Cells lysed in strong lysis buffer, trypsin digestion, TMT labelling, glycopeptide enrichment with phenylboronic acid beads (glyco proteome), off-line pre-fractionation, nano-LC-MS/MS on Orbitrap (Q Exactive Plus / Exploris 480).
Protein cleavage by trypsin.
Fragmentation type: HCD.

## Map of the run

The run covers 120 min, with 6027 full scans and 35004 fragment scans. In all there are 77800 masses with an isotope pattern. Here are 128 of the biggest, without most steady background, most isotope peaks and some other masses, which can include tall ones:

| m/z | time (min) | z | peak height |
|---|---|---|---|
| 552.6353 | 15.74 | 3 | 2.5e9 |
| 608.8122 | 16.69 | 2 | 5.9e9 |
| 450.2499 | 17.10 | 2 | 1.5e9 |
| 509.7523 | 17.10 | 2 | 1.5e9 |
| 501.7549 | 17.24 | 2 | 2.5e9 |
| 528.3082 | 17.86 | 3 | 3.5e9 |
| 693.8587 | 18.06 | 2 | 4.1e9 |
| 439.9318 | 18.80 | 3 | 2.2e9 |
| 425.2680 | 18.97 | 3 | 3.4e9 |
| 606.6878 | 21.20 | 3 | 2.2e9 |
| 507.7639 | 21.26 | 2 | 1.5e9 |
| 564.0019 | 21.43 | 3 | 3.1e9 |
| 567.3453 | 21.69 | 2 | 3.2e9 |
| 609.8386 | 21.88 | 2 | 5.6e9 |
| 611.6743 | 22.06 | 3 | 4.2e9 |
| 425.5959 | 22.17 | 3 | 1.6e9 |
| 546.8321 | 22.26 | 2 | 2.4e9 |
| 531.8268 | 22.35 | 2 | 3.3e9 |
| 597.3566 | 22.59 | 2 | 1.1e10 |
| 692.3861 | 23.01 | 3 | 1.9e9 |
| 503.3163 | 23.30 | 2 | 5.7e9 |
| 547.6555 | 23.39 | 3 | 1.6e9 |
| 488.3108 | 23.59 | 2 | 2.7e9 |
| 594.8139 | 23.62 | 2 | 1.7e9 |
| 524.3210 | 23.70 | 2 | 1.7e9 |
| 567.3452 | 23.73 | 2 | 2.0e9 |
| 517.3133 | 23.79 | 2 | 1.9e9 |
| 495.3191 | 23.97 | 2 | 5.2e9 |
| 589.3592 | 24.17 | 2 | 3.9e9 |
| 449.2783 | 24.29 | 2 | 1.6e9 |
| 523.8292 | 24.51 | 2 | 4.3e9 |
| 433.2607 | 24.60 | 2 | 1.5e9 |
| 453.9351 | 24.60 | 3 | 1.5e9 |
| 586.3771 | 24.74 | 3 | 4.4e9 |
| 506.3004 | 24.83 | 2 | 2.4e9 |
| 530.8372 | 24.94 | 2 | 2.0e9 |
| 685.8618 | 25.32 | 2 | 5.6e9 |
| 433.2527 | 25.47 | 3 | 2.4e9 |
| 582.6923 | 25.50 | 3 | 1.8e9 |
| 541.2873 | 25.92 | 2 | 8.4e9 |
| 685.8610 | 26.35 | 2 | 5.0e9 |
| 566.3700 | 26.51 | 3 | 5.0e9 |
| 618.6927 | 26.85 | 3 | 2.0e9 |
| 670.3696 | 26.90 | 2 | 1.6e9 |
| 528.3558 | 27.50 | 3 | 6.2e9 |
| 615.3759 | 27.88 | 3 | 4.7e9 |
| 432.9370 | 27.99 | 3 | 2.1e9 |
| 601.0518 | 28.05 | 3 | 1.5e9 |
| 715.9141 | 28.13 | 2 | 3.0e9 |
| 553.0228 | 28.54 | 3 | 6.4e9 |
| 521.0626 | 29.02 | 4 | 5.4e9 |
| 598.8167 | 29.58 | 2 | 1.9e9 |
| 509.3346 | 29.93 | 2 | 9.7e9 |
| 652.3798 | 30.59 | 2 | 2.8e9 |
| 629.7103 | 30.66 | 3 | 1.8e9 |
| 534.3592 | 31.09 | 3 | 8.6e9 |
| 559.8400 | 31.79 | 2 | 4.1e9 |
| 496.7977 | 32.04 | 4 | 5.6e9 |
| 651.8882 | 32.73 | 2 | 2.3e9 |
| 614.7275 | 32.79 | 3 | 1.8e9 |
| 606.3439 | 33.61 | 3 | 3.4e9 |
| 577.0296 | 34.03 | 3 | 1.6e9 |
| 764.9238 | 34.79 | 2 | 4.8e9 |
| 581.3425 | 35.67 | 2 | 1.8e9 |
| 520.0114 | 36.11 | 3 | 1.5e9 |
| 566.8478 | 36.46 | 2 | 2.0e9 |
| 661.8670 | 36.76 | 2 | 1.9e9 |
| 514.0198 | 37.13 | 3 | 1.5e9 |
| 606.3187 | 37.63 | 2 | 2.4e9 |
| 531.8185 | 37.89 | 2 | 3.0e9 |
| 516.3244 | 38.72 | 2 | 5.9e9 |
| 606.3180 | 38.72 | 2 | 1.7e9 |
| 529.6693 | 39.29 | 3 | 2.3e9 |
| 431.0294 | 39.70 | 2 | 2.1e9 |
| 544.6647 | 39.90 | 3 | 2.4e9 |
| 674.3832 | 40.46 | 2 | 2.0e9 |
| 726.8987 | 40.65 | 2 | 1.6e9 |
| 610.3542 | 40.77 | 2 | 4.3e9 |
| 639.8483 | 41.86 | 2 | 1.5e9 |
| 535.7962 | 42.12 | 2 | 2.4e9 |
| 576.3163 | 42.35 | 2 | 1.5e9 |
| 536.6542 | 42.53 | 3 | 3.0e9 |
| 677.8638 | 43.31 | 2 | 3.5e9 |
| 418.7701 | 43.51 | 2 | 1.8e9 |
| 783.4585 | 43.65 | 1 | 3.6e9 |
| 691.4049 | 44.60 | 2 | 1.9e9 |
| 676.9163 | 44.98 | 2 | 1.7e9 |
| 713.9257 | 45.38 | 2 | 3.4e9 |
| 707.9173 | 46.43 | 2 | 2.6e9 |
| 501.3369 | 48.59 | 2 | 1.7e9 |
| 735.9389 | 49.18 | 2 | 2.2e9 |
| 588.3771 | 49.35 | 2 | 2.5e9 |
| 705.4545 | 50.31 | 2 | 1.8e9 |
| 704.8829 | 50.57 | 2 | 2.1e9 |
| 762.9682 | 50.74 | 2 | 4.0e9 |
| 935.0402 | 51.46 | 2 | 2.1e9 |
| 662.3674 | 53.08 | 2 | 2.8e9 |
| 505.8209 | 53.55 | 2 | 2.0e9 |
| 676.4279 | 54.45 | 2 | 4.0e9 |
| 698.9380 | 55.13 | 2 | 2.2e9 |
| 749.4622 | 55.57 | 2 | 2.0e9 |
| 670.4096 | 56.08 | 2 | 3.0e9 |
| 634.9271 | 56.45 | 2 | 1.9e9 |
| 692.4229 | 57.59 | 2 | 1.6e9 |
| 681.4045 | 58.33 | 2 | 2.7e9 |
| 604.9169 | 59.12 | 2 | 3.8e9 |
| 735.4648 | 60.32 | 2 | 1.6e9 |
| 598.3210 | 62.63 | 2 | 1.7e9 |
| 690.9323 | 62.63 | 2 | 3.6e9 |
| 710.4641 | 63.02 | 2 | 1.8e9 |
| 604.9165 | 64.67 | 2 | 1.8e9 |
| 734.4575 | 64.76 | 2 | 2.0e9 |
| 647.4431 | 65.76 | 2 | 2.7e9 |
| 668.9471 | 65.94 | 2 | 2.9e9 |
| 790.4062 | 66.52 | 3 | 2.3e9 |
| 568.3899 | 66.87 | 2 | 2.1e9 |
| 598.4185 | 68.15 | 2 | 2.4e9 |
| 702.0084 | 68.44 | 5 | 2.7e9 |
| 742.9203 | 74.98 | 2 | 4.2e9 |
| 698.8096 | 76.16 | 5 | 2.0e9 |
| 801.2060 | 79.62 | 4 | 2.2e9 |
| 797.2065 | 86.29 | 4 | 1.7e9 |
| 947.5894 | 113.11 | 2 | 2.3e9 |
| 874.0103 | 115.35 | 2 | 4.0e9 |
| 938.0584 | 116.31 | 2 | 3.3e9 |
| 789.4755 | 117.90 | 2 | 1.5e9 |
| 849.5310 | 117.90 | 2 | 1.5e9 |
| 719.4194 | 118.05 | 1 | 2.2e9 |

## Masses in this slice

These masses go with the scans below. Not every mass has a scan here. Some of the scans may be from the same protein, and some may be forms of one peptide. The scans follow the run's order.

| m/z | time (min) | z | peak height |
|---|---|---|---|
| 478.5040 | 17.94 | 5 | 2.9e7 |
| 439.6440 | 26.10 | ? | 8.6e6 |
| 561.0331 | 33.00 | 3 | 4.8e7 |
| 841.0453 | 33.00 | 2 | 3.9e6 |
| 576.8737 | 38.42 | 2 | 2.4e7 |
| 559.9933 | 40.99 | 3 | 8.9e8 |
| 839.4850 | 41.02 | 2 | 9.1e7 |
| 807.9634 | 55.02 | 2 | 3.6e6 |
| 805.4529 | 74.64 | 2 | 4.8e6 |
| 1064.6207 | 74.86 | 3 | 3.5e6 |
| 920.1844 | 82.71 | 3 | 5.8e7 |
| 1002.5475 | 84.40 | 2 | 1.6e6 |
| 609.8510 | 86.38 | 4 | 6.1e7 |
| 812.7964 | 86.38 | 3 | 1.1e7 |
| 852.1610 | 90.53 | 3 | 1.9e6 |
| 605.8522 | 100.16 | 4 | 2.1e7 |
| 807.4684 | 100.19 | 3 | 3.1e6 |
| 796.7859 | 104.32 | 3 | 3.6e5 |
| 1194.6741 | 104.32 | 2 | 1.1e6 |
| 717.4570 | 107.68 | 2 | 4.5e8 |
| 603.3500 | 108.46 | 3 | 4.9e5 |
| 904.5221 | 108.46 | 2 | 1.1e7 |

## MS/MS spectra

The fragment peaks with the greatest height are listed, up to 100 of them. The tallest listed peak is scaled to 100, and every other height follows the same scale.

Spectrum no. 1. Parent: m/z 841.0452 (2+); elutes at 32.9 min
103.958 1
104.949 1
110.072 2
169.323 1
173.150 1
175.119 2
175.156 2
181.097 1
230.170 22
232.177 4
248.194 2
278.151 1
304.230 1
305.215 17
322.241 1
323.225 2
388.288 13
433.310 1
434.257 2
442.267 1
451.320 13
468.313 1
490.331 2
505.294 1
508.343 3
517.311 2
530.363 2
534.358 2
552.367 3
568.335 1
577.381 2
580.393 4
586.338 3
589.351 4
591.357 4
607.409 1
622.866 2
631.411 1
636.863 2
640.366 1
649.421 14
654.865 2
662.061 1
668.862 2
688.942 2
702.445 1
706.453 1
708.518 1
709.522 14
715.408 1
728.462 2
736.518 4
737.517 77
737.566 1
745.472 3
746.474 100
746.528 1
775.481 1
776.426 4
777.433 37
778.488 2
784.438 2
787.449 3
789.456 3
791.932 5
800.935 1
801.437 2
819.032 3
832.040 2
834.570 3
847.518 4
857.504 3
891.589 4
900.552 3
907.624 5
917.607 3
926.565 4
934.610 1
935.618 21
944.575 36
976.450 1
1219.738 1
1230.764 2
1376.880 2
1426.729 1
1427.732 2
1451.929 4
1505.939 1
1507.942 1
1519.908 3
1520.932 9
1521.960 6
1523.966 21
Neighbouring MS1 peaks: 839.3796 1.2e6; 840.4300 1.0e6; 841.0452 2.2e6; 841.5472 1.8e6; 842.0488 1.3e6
Matched peaks:
  746.474 y4
  737.517 b1
  944.575 y6
  935.618 b3
  305.215 intact tag
  709.522 a1
  649.421 y3
  451.320 y1
  907.624 a3
  847.518 y5
  926.565 y6-H2O
  917.607 b3-H2O
  834.570 b2
  552.367 y2
  728.462 y4-H2O
  832.040 parent-H2O^2
  534.358 y2-H2O
  1230.764 b6
  433.310 y1-H2O
  631.411 y3-H2O
Rank 1: (+304.21)-K(+304.21)PTPPTK(+304.21) - near certain

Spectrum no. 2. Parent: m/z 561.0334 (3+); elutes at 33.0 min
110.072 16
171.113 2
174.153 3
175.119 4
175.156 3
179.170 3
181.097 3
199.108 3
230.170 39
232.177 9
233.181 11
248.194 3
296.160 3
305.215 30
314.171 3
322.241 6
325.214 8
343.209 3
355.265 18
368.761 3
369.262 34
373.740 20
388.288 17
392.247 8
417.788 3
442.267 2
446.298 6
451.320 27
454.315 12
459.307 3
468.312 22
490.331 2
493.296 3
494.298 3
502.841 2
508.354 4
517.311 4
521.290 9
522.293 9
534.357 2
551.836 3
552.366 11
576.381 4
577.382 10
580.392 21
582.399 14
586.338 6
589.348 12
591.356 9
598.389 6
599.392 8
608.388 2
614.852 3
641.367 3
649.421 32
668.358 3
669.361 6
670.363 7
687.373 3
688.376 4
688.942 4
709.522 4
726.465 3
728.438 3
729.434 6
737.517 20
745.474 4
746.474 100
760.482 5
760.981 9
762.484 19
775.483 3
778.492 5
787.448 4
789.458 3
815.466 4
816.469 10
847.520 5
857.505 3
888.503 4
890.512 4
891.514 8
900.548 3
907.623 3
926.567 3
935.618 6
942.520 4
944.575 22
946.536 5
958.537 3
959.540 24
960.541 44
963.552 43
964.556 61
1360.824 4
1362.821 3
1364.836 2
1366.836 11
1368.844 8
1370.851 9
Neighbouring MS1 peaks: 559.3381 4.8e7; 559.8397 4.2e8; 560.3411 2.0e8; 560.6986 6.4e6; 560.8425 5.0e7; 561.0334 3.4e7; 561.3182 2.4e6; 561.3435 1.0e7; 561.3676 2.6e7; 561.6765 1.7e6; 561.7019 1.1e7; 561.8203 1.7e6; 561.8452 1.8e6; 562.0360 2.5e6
Same neutral mass as scan 1, in a different charge state and at about the same time. Recurring here: scan 1's b1, b3, y1, y2, y3, y4, y5 and y6.
Matched peaks:
  746.474 y4
  369.262 b1^2
  649.421 y3
  305.215 intact tag
  451.320 y1
  468.312 b3^2
  944.575 y6
  737.517 b1
  373.740 y4^2
  552.366 y2
  325.214 y3^2
  935.618 b3
  847.520 y5
  709.522 a1
  907.623 a3
  459.307 b3-H2O^2
  417.788 b2^2
  926.567 y6-H2O
  296.160 internal PTP
  534.357 y2-H2O
Rank 1: (+304.21)-K(+304.21)PTPPTK(+304.21) - near certain

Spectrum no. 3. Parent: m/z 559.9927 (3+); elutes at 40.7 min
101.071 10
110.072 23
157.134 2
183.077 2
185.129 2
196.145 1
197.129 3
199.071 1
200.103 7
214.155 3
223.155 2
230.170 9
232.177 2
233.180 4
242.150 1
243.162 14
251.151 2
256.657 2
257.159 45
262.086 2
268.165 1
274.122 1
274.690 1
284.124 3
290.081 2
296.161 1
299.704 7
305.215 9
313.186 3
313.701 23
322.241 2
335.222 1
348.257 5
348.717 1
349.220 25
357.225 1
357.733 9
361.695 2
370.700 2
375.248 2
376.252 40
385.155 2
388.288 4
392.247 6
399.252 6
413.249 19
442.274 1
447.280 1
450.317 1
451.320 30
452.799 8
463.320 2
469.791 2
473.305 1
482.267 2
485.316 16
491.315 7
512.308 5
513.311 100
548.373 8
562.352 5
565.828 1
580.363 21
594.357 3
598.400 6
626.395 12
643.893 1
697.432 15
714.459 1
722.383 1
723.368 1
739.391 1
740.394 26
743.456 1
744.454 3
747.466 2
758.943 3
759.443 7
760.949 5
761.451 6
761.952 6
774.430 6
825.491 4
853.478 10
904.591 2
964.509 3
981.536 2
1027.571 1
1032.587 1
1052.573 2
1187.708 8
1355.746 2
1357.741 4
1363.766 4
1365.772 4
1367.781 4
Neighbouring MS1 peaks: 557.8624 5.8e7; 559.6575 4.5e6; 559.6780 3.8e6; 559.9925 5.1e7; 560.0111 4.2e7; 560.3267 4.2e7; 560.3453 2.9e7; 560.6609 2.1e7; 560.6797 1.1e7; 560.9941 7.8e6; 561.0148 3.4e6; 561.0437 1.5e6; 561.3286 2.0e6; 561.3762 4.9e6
Matched peaks:
  513.311 b2
  257.159 b2^2
  376.252 b1
  451.320 y1
  740.394 y3
  349.220 b4^2
  110.072 immonium H
  313.701 b3^2
  580.363 y2
  413.249 b5^2
  485.316 a2
  697.432 b4
  626.395 b3
  853.478 y4
  101.071 immonium Q
  305.215 intact tag
  200.103 internal AQ
  598.400 a3
  562.352 y2-H2O
  348.257 a1
  825.491 b5
  214.155 internal QL-CO
  964.509 y5-NH3
  313.186 internal IAQ
  361.695 y3-H2O^2
  185.129 internal IA
  262.086 internal C(+57.02)E-CO
  370.700 y3^2
  1052.573 y6
  157.134 internal IA-CO
  223.155 internal HI-CO
  290.081 internal C(+57.02)E
  981.536 y5
  482.267 y5-H2O^2
  469.791 b6^2
  251.151 internal HI
  242.150 internal QL
  274.122 internal LC(+57.02)
  722.383 y3-H2O
  723.368 y3-NH3
Rank 1: (+304.21)-AHIAQLC(+57.02)EK(+304.21) - near certain

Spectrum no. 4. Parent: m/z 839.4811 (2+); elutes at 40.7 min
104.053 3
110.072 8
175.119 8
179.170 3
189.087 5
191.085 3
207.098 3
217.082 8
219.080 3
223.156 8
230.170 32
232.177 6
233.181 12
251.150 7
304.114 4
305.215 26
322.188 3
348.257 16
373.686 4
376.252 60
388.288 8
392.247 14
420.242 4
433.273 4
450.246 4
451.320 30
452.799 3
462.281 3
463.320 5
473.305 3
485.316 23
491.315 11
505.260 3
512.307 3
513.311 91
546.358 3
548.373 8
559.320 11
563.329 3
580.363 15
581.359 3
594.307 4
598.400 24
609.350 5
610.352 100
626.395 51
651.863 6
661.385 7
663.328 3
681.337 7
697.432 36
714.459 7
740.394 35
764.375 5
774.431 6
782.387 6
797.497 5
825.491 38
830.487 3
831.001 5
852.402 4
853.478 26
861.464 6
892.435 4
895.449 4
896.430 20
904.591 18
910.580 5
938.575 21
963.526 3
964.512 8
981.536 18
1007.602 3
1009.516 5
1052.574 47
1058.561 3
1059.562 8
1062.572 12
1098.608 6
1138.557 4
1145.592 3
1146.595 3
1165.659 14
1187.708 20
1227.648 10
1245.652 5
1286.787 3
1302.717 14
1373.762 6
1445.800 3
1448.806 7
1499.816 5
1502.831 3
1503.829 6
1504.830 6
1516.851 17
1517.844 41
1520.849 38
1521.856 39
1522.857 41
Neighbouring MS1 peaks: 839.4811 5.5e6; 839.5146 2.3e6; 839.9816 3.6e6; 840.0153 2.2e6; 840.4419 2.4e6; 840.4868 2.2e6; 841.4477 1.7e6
The same neutral mass as scan 3, at another charge and at about the same time. Recurring here: that scan's b4, b5, y1, y2, y3, y4, y5 and y6.
Matched peaks:
  513.311 b2
  376.252 b1
  626.395 b3
  1052.574 y6
  825.491 b5
  697.432 b4
  740.394 y3
  451.320 y1
  853.478 y4
  305.215 intact tag
  598.400 a3
  485.316 a2
  938.575 b6
  981.536 y5
  348.257 a1
  580.363 y2
  1165.659 y7
  1302.717 y8
  1227.648 b8
  110.072 immonium H
  223.156 internal HI-CO
  964.512 y5-NH3
  251.150 internal HI
  1098.608 b7
  651.863 y8^2
  797.497 a5
  910.580 a6
  450.246 internal HIAQ
  830.487 parent-H2O^2
  322.188 internal HIA
  963.526 y5-H2O
Rank 1: (+304.21)-AHIAQLC(+57.02)EK(+304.21) - near certain

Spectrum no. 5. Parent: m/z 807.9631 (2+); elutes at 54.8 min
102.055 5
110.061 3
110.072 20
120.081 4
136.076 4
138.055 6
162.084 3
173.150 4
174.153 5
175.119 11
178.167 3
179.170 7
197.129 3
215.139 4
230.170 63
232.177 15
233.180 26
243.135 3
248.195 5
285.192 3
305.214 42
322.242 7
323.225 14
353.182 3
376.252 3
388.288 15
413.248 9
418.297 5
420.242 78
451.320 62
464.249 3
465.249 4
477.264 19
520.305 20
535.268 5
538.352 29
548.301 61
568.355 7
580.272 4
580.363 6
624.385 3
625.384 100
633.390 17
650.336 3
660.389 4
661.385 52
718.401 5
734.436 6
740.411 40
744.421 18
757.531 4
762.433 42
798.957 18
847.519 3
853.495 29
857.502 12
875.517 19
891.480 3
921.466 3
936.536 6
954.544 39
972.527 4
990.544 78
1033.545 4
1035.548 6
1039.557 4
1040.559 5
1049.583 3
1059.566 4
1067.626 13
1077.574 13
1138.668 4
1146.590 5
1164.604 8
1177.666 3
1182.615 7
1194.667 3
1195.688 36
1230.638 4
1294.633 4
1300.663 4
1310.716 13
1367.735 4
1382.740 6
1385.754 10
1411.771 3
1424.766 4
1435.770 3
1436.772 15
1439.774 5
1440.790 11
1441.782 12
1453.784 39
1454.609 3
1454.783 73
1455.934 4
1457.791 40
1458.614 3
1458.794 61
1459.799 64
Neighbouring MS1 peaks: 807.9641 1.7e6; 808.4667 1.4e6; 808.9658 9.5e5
Matched peaks:
  625.384 y3
  990.544 b7
  420.242 b1
  451.320 y1
  548.301 b3
  661.385 b4
  762.433 b5
  305.214 intact tag
  740.411 y4
  954.544 y6
  1195.688 y9
  538.352 y2
  853.495 y5
  520.305 a3
  875.517 b6
  477.264 b2
  798.957 parent-H2O^2
  744.421 b5-H2O
  633.390 a4
  1067.626 y7
  1077.574 b8
  857.502 b6-H2O
  1164.604 b9
  936.536 y6-H2O
  734.436 a5
  1146.590 b9-H2O
  1138.668 y8
  972.527 b7-H2O
  1059.566 b8-H2O
  215.139 internal LT
  1177.666 y9-H2O
  847.519 a6
  1049.583 a8
  197.129 internal LT-H2O
Rank 1: (+304.21)-DGALTLDSSK(+304.21) - near certain

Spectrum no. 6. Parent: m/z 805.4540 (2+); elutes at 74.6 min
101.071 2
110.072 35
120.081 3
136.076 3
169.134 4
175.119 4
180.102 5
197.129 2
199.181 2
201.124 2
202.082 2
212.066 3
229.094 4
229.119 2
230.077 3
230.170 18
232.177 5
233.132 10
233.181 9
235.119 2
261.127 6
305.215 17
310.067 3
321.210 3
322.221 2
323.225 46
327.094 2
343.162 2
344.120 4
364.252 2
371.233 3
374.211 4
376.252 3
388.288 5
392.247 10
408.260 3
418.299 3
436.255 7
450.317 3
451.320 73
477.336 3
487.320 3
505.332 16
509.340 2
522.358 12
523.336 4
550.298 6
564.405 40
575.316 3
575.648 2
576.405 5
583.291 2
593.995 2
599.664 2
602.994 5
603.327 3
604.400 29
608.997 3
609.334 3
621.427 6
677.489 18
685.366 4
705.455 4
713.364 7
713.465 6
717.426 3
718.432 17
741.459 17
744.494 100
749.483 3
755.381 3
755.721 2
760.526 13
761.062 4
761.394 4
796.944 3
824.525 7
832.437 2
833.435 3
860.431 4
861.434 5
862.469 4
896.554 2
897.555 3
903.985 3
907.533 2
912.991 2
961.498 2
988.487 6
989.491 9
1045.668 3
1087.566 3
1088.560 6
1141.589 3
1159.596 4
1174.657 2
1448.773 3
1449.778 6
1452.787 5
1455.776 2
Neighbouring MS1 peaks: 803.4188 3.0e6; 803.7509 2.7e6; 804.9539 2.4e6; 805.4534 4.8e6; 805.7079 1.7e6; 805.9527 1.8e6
Matched peaks:
  451.320 y1
  604.400 y3-NH3
  305.215 intact tag
  505.332 y2-NH3
  522.358 y2
  989.491 b5 13C
  713.364 b3
  436.255 b1
  988.487 b5
  621.427 y3
  1088.560 b6 13C
  550.298 b2
  861.434 b4 13C
  685.366 a3
  860.431 b4
  120.081 immonium F
  897.555 y5 13C
  749.483 y4
  1087.566 b6
  833.435 a4 13C
  136.076 immonium Y
  408.260 a1
  896.554 y5
  832.437 a4
  101.071 immonium Q
Rank 1: (+304.21)-MNYFQVAK(+304.21) selected as M+1 - very likely

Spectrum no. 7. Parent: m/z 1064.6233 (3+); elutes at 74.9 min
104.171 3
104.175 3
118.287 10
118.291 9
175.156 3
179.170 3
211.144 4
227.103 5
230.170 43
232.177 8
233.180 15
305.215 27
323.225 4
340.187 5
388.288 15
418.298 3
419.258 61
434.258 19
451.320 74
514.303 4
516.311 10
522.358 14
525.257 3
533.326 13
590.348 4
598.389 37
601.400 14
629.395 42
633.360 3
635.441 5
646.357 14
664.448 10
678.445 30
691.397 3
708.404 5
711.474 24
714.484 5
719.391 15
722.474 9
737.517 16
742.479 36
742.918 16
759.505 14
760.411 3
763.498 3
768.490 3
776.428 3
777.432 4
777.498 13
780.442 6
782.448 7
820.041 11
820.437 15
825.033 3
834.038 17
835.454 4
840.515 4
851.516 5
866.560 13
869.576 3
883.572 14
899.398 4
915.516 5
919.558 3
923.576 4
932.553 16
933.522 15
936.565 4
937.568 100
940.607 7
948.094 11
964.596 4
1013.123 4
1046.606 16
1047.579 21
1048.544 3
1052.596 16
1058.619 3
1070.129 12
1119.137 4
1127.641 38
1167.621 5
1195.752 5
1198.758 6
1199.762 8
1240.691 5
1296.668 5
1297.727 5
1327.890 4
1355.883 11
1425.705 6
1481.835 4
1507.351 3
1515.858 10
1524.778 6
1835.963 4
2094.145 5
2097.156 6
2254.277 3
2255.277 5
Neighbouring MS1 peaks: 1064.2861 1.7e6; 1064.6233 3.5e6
Matched peaks:
  937.568 y5
  451.320 y1
  1127.641 b12^2
  598.389 y2
  678.445 b4^2
  305.215 intact tag
  711.474 y3
  834.038 b7^2
  737.517 b1
  1052.596 y6
  883.572 b8^2
  777.498 b6^2
  866.560 b2
  1070.129 b11^2
  948.094 b9^2
  1355.883 b4
  1425.705 y9
  1524.778 y10
  340.187 internal PEL
  2255.277 b12 13C
  1240.691 b14^2
  1167.621 y7
  227.103 internal PE
  1296.668 y8
  1835.963 y13
  1119.137 b12-NH3^2
  1327.890 a4
  840.515 y4
  923.576 b3
  1058.619 parent-NH3^3
  825.033 b7-H2O^2
  2254.277 b12
  919.558 y5-H2O
  768.490 b6-H2O^2
Rank 1: (+304.21)-K(+304.21)EGK(+304.21)PTIVEEDDPELFK(+304.21) selected as M+1 - near certain

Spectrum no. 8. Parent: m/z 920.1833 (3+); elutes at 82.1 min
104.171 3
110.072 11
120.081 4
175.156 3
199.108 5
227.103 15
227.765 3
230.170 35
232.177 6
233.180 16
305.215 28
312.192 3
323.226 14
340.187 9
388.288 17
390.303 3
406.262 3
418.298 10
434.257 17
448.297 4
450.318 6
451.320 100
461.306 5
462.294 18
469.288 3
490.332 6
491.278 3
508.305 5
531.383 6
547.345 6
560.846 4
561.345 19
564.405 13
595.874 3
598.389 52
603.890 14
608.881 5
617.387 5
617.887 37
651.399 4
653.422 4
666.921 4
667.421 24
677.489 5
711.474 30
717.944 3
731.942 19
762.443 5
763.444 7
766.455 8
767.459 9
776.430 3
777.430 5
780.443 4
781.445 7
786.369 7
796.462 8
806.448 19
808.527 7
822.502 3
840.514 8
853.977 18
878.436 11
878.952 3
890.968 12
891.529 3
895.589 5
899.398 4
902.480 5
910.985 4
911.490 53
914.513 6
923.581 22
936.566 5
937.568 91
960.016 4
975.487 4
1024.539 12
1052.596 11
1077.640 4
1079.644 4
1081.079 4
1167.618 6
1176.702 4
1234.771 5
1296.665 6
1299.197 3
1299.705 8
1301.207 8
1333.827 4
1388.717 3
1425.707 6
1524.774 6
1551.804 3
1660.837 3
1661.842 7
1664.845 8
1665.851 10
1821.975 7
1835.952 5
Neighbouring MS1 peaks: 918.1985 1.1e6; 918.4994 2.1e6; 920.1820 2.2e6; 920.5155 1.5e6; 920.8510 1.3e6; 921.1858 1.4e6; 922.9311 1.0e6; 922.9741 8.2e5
Matched peaks:
  451.320 y1
  937.568 y5
  911.490 b11^2
  598.389 y2
  617.887 b6^2
  711.474 y3
  305.215 intact tag
  667.421 b7^2
  923.581 b3
  561.345 b5^2
  731.942 b8^2
  462.294 b3^2
  853.977 b10^2
  434.257 b1
  227.103 internal PE
  1024.539 b13^2
  1052.596 y6
  340.187 internal PEL
  840.514 y4
  796.462 b9^2
  1821.975 b11
  1167.618 y7
  1425.707 y9
  1296.665 y8
  914.513 parent-NH3^3
  1524.774 y10
  490.332 internal GK(+304.21)
  1234.771 b6
  1835.952 y13
  608.881 b6-H2O^2
  895.589 a3
  199.108 internal PT
  902.480 b11-H2O^2
  1081.079 b14^2
  120.081 immonium F
  960.016 b12^2
  1333.827 b7
  822.502 y4-H2O
  406.262 a1
  469.288 y5^2
  312.192 internal PTI
  491.278 b2
Rank 1: (+304.21)-EGK(+304.21)PTIVEEDDPELFK(+304.21) - near certain

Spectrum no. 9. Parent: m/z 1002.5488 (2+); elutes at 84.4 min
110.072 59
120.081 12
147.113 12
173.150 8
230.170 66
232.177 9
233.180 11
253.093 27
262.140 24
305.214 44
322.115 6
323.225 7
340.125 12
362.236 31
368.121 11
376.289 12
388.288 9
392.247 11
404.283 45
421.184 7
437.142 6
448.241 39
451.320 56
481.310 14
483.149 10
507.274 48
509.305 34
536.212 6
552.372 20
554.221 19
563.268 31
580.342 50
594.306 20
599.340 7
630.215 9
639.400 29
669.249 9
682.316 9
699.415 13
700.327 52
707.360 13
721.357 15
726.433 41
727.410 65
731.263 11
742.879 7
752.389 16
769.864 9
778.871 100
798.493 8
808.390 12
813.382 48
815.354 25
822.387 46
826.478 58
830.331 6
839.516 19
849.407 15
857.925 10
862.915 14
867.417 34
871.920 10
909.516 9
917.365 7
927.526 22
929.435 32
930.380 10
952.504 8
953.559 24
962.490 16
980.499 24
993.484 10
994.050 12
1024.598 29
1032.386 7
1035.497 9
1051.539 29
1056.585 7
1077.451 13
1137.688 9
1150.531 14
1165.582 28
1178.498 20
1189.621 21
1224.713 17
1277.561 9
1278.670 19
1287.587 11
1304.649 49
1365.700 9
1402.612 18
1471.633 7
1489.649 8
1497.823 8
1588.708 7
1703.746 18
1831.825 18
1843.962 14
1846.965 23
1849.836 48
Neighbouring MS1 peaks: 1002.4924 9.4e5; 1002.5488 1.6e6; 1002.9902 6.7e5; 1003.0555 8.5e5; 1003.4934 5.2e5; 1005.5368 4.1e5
Matched peaks:
  451.320 y1
  507.274 b2
  305.214 intact tag
  726.433 y4
  867.417 b5
  1024.598 y7
  1051.539 b7
  639.400 y3
  1165.582 b8
  953.559 y6
  980.499 b6
  594.306 b3
  552.372 y2
  839.516 y5
  1278.670 b9
  1224.713 y9
  962.490 b6-H2O
  849.407 b5-H2O
  392.247 b1
  1137.688 y8
  1365.700 b10
  952.504 a6
  1497.823 y11
Rank 1: (+304.21)-SDSWSLANLSSTK(+304.21) - near certain

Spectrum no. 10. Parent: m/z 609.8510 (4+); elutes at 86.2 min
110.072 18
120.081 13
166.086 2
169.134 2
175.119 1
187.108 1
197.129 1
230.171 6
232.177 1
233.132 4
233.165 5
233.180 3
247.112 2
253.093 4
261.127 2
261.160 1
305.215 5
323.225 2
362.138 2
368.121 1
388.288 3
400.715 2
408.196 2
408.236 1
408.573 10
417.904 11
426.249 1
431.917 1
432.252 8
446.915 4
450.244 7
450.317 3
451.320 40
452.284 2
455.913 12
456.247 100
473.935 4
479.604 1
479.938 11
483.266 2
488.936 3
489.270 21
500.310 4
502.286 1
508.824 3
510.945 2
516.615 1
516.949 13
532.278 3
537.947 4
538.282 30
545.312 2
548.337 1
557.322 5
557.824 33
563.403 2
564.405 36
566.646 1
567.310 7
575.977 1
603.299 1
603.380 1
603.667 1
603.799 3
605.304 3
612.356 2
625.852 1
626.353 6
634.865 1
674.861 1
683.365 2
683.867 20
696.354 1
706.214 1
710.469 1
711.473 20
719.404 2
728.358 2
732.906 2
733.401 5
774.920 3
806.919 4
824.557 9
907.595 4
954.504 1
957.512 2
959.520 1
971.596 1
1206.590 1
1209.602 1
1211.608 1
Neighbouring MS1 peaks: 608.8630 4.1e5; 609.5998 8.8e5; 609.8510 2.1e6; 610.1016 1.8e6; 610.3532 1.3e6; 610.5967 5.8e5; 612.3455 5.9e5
Matched peaks:
  456.247 b6^3
  451.320 y1
  564.405 y2
  557.824 b4^2
  538.282 b8^3
  489.270 b7^3
  683.867 b6^2
  711.473 y3
  110.072 immonium H
  120.081 immonium F
  417.904 b5^3
  824.557 y4
  567.310 b2
  626.353 b5^2
  733.401 b7^2
  305.215 intact tag
  233.165 internal LF-CO
  806.919 b8^2
  500.310 b3^2
  253.093 internal DH
  233.132 internal M(+15.99)L-CO
  907.595 y5-CH4SO
  261.127 internal M(+15.99)L
  452.284 b1
  362.138 internal DVM(+15.99)
  247.112 internal VM(+15.99)
  408.196 internal M(+15.99)LF
  261.160 internal LF
  368.121 internal DHD
  575.977 b9^3
  674.861 b6-H2O^2
  971.596 y5
  548.337 internal DK(+304.21)
Rank 1: (+304.21)-FDK(+304.21)DHDVM(+15.99)LFLK(+304.21) - near certain

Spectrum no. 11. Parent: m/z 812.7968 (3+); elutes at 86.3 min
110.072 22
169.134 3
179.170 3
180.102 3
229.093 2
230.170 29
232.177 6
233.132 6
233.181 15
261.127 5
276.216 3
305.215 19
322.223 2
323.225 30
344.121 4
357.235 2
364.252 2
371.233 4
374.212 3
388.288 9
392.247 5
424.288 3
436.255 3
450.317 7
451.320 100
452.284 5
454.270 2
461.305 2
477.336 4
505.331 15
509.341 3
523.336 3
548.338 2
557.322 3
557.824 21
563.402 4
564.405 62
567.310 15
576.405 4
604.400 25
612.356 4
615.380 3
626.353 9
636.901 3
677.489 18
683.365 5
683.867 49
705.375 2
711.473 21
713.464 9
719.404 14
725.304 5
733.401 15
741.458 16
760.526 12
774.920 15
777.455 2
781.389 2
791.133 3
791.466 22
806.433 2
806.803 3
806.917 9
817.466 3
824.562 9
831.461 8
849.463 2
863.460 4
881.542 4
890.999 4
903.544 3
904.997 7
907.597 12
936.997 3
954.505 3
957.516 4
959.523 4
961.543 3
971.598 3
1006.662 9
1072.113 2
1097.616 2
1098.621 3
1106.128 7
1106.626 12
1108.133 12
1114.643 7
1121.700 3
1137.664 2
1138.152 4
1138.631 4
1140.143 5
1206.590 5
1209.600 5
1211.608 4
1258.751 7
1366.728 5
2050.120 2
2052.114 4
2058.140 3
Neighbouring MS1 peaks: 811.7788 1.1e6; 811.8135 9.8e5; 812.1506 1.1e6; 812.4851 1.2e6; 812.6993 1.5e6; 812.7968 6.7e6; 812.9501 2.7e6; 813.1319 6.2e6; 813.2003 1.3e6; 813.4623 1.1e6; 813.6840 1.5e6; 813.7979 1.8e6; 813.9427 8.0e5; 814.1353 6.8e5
The same neutral mass as scan 10, in a different charge state and at about the same time. Shared peaks include scan 10's b6^2, b7^2, b8^2, y1, y2, y3, y4 and y5.
Matched peaks:
  451.320 y1
  564.405 y2
  683.867 b6^2
  791.466 parent-CH4SO^3
  110.072 immonium H
  557.824 b4^2
  711.473 y3
  305.215 intact tag
  733.401 b7^2
  567.310 b2
  907.597 y5-CH4SO
  1006.662 y6-CH4SO
  824.562 y4
  626.353 b5^2
  806.917 b8^2
  1258.751 y8-CH4SO
  1114.643 b4
  233.132 internal M(+15.99)L-CO
  261.127 internal M(+15.99)L
  1366.728 b6
  452.284 b1
  863.460 b9^2
  424.288 a1
  936.997 b10^2
  971.598 y5
  548.338 internal DK(+304.21)
  1097.616 b4-NH3
Rank 1: (+304.21)-FDK(+304.21)DHDVM(+15.99)LFLK(+304.21) - near certain

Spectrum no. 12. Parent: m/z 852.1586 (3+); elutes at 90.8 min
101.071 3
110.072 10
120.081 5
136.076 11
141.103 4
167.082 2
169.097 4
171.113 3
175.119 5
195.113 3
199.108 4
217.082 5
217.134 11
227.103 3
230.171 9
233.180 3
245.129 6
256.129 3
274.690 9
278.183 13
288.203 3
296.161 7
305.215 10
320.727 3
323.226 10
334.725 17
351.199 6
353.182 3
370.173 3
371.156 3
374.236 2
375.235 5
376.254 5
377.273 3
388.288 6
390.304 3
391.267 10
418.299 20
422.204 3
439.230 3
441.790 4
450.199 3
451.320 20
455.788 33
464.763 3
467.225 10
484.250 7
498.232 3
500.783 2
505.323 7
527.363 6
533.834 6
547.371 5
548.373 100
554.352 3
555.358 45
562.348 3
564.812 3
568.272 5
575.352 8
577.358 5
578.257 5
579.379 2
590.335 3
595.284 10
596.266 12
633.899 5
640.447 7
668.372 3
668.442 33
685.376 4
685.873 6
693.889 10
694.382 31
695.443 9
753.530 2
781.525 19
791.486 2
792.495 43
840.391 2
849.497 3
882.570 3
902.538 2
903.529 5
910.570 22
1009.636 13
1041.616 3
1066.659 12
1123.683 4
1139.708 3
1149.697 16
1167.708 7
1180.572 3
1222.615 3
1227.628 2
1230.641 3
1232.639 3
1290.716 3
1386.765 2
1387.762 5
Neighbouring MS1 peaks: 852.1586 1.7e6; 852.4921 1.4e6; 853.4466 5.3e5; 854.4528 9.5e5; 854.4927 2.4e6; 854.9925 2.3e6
Matched peaks:
  548.373 y2
  555.358 b2
  792.495 y4
  668.442 b3
  455.788 b5^2
  694.382 y10^2
  910.570 b5
  451.320 y1
  418.299 b1
  781.525 b4
  334.725 b3^2
  1149.697 b8-H2O
  278.183 b2^2
  1009.636 b6
  596.266 internal PPTGN(+0.98)Q
  1066.659 b7
  217.134 internal PF-CO
  110.072 immonium H
  305.215 intact tag
  391.267 b4^2
  274.690 y2^2
  695.443 y3
  575.352 b8-H2O^2
  296.161 internal TPP
  640.447 a3
  505.323 b6^2
  1167.708 b8
  533.834 b7^2
  245.129 internal PF
  527.363 a2
  685.873 y10-NH3^2
  1387.762 y10
  120.081 immonium F
  903.529 y5-NH3
  199.108 internal TP
  685.376 y10-H2O^2
  171.113 internal TP-CO
  882.570 a5
  353.182 internal GTPP
  256.129 internal GTP
  101.071 immonium Q
  195.113 internal PP
  390.304 a1
  371.156 internal PTGN(+0.98)
  1139.708 a8
  753.530 a4
Rank 1: (+304.21)-LHIIEVGTPPTGN(+0.98)QPFPK(+304.21) - very likely / (+304.21)-LHIIEVGTPPTGNQ(+0.98)PFPK(+304.21) - long shot
The peaks do not settle the modification site.

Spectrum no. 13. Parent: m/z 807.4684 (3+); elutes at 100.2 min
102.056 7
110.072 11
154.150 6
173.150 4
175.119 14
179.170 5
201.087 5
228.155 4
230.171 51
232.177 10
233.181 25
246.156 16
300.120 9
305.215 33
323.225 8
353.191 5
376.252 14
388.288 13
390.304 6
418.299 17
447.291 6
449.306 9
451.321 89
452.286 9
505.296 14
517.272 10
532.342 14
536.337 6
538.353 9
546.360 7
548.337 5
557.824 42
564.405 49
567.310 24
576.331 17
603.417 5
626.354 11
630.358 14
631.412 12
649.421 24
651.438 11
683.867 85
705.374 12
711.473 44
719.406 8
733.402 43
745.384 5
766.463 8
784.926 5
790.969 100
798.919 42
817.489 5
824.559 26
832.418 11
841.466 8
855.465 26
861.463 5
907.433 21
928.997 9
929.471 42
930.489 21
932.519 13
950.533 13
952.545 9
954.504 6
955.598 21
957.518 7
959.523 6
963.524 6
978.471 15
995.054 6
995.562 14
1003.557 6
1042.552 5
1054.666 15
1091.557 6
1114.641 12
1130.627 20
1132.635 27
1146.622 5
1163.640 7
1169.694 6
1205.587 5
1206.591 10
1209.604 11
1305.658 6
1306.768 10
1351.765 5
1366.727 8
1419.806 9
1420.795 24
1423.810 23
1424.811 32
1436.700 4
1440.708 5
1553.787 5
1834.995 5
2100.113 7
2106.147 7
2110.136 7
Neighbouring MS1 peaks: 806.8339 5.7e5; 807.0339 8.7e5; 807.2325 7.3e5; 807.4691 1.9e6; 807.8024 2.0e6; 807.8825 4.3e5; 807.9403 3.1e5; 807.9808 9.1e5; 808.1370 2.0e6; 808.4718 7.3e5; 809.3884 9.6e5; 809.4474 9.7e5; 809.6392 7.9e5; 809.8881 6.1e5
Relative to scan 11, the neutral mass is about 15.99 Da lighter. Shared peaks include scan 11's b5^2, b6, b6^2, b7^2, y1, y2, y3 and y4. Shifted by that mass, divided by the ion's charge: scan 11's b8^2 to 798.919, b9^2 to 855.465, b10^2 to 928.997, y5 to 955.598.
Matched peaks:
  451.321 y1
  683.867 b6^2
  564.405 y2
  711.473 y3
  733.402 b7^2
  798.919 b8^2
  557.824 b4^2
  305.215 intact tag
  824.559 y4
  855.465 b9^2
  567.310 b2
  955.598 y5
  1054.666 y6
  1114.641 b4
  626.354 b5^2
  110.072 immonium H
  452.286 b1
  928.997 b10^2
  1366.727 b6
  1169.694 y7
Rank 1: (+304.21)-FDK(+304.21)DHDVMLFLK(+304.21) - near certain

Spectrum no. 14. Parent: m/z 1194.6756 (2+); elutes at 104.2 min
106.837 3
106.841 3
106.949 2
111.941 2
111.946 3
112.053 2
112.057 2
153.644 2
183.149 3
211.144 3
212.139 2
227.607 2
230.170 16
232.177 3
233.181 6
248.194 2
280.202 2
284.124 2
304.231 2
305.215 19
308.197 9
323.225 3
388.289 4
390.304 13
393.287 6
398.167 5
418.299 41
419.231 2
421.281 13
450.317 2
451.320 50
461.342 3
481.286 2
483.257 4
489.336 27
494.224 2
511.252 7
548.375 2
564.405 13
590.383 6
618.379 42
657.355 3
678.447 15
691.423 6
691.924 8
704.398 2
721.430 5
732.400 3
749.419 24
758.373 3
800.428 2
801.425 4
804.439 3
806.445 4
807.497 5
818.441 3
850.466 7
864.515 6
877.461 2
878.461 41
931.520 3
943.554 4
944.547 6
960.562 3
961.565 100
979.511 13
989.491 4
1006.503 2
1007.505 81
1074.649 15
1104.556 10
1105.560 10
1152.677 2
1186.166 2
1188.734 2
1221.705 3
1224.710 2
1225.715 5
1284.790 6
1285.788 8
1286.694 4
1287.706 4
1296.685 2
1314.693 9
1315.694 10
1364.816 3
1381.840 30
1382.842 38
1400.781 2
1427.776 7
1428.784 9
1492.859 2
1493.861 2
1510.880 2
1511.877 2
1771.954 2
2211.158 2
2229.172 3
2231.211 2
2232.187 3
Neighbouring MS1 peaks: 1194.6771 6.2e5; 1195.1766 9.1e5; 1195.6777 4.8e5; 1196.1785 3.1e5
Matched peaks:
  961.565 y6
  1007.505 b6
  451.320 y1
  618.379 b3
  418.299 b1
  878.461 b5
  1382.842 y10 13C
  1381.840 y10
  489.336 b2
  749.419 b4
  305.215 intact tag
  678.447 y3
  1074.649 y7
  979.511 a6
  390.304 a1
  421.281 internal PPLL
  564.405 y2
  1105.560 b7 13C
  1315.694 b9 13C
  1104.556 b7
  1428.784 b10 13C
  1314.693 b9
  308.197 internal PPL
  1285.788 y9 13C
  691.924 y10^2 13C
  511.252 internal PGENI
  1427.776 b10
  850.466 a5
  691.423 y10^2
  864.515 y5
  590.383 a3
  1284.790 y9
  398.167 internal PGEN
  807.497 y4
  721.430 a4
  1287.706 a9 13C
  943.554 y6-H2O
  989.491 b6-H2O
  1286.694 a9
  1364.816 y10-NH3
  183.149 internal PL-CO
  211.144 internal PL
  461.342 a2
  1511.877 y11 13C
  284.124 internal PGE
  1296.685 b9-H2O
  1510.880 y11
  1493.861 y11-NH3
  1186.166 parent-NH3^2
  1492.859 y11-H2O
Rank 1: (+304.21)-LAEMEEPPLLPGENIK(+304.21) - near certain

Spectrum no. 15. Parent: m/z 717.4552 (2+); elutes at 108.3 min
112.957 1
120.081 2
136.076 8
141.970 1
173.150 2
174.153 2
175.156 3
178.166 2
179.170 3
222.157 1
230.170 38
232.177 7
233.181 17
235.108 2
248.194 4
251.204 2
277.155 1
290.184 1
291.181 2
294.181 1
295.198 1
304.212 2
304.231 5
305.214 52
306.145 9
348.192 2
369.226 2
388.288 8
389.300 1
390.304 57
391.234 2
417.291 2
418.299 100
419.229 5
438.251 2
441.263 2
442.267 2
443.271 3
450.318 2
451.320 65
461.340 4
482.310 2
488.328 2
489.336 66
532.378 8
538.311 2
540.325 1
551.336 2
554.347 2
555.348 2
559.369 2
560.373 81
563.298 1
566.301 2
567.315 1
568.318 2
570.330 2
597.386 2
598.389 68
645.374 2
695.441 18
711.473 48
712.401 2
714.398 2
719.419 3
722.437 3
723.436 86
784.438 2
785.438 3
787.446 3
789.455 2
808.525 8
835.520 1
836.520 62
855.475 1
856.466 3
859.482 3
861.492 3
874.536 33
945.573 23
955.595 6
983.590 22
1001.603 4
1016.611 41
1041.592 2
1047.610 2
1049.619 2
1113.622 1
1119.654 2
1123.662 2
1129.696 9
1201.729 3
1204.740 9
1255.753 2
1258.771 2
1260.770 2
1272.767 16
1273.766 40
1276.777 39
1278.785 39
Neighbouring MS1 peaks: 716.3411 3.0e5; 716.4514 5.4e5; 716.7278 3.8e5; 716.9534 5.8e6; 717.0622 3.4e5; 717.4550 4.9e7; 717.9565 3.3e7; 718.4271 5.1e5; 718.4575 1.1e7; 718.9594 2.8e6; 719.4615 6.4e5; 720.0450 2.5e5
Matched peaks:
  418.299 b1
  723.436 b4
  560.373 b3
  598.389 y2
  489.336 b2
  451.320 y1
  836.520 b5
  390.304 a1
  305.214 intact tag
  711.473 y3
  1016.611 y6
  874.536 y4
  945.573 y5
  983.590 b6
  695.441 a4
  306.145 internal AAY
  808.525 a5
  532.378 a3
  136.076 immonium Y
  955.595 a6
  419.229 internal AAYL
  461.340 a2
  120.081 immonium F
  348.192 internal AYL
  235.108 internal AY
  277.155 internal YL
Rank 1: (+304.21)-IAAYLFK(+304.21) - near certain

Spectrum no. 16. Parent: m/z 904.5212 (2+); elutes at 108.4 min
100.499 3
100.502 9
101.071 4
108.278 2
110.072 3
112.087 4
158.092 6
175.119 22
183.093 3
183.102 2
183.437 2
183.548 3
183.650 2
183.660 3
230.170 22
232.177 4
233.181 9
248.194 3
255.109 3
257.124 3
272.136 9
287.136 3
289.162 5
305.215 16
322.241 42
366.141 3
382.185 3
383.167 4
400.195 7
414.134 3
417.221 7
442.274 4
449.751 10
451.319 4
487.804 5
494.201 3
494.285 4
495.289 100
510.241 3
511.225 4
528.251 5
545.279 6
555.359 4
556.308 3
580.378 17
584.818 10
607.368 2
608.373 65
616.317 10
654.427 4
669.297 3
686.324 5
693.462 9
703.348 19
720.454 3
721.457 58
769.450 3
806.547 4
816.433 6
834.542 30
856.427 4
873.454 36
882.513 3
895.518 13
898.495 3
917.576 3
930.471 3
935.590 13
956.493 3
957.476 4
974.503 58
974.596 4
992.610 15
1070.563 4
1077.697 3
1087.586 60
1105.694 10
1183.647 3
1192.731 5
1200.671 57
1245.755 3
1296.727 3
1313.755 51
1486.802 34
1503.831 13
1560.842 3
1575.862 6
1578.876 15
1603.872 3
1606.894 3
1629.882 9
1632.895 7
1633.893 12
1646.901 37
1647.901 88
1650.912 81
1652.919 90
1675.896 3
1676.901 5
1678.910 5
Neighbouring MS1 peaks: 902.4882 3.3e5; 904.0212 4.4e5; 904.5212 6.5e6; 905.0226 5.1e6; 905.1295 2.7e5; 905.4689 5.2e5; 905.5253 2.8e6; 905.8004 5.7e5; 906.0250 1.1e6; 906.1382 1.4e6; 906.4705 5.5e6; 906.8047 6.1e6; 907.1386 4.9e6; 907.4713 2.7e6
Matched peaks:
  495.289 b1
  608.373 b2
  1087.586 y10
  721.457 b3
  974.503 y9
  1200.671 y11
  1313.755 y12
  873.454 y8
  834.542 b4
  175.119 y1
  703.348 y6
  580.378 a2
  305.215 intact tag
  992.610 b6
  935.590 b5
  895.518 parent-H2O^2
  616.317 y5
  1105.694 b7
  272.136 y2-NH3
  693.462 a3
  417.221 y3
  400.195 y3-NH3
  816.433 y7
  545.279 y4
  158.092 y1-NH3
  1192.731 b8
  289.162 y2
  686.324 y6-NH3
  528.251 y4-NH3
  974.596 b6-H2O
  112.087 immonium R-NH3
  101.071 immonium Q
  957.476 y9-NH3
  806.547 a4
  856.427 y8-NH3
  1070.563 y10-NH3
  1077.697 a7
  917.576 b5-H2O
  287.136 internal SAQ
  1245.755 b9-H2O
  1183.647 y11-NH3
  956.493 y9-H2O
  257.124 internal QQ
  1296.727 y12-NH3
Rank 1: (+304.21)-W(+3.99)LLLTGISAQQNR - very likely

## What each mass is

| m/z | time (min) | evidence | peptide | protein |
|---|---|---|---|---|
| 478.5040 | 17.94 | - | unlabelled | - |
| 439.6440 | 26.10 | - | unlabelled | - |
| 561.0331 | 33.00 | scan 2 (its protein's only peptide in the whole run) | (+304.21)-K(+304.21)PTPPTK(+304.21) | CD2AP (rests on one peptide) |
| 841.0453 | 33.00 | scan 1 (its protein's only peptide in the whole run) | (+304.21)-K(+304.21)PTPPTK(+304.21) | CD2AP (rests on one peptide) |
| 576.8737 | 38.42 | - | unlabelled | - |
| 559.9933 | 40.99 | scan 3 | (+304.21)-AHIAQLC(+57.02)EK(+304.21) | CLTC (or a close relative) |
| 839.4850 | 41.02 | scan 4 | (+304.21)-AHIAQLC(+57.02)EK(+304.21) | CLTC (or a close relative) |
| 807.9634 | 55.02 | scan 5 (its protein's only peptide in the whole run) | (+304.21)-DGALTLDSSK(+304.21) | METTL18 (rests on one peptide) |
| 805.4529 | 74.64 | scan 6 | (+304.21)-MNYFQVAK(+304.21) selected as M+1 | USP7 |
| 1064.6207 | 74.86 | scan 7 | (+304.21)-K(+304.21)EGK(+304.21)PTIVEEDDPELFK(+304.21) selected as M+1 | DNAJC8 |
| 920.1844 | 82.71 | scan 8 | (+304.21)-EGK(+304.21)PTIVEEDDPELFK(+304.21) | DNAJC8 |
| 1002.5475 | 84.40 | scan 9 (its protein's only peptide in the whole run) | (+304.21)-SDSWSLANLSSTK(+304.21) | ANKFY1 (rests on one peptide) |
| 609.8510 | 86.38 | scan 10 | (+304.21)-FDK(+304.21)DHDVM(+15.99)LFLK(+304.21) | USP7 |
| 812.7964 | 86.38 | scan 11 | (+304.21)-FDK(+304.21)DHDVM(+15.99)LFLK(+304.21) | USP7 |
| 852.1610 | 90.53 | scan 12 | (+304.21)-LHIIEVGTPPTGN(+0.98)QPFPK(+304.21) (site uncertain) | CLTC |
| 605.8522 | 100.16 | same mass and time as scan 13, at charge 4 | (+304.21)-FDK(+304.21)DHDVMLFLK(+304.21) | USP7 |
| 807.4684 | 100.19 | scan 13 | (+304.21)-FDK(+304.21)DHDVMLFLK(+304.21) | USP7 |
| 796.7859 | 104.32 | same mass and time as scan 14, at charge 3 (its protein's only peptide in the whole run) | (+304.21)-LAEMEEPPLLPGENIK(+304.21) | MTMR2 (rests on one peptide) |
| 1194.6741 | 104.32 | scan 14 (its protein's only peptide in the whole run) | (+304.21)-LAEMEEPPLLPGENIK(+304.21) | MTMR2 (rests on one peptide) |
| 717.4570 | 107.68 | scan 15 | (+304.21)-IAAYLFK(+304.21) | CLTC |
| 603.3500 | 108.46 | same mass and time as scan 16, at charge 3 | (+304.21)-W(+3.99)LLLTGISAQQNR | CLTC |
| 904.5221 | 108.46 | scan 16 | (+304.21)-W(+3.99)LLLTGISAQQNR | CLTC |

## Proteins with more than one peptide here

- Scans 3, 4, 12, 15 and 16: 4 peptides of Clathrin heavy chain 1 (CLTC, Q00610). These scans cover residues 164-176, 228-245, 611-619 and 1510-1516 of its 1675 residues. 1 of the peptides could also come from a close relative.
- Scans 6, 10, 11 and 13: 2 peptides of Ubiquitin carboxyl-terminal hydrolase 7 (USP7, Q93009). These scans cover residues 679-690 and 817-824 of its 1102 residues.
- Scans 7 and 8: 2 peptides of DnaJ homolog subfamily C member 8 (DNAJC8, O75937). These scans cover residues 143-159 of its 253 residues.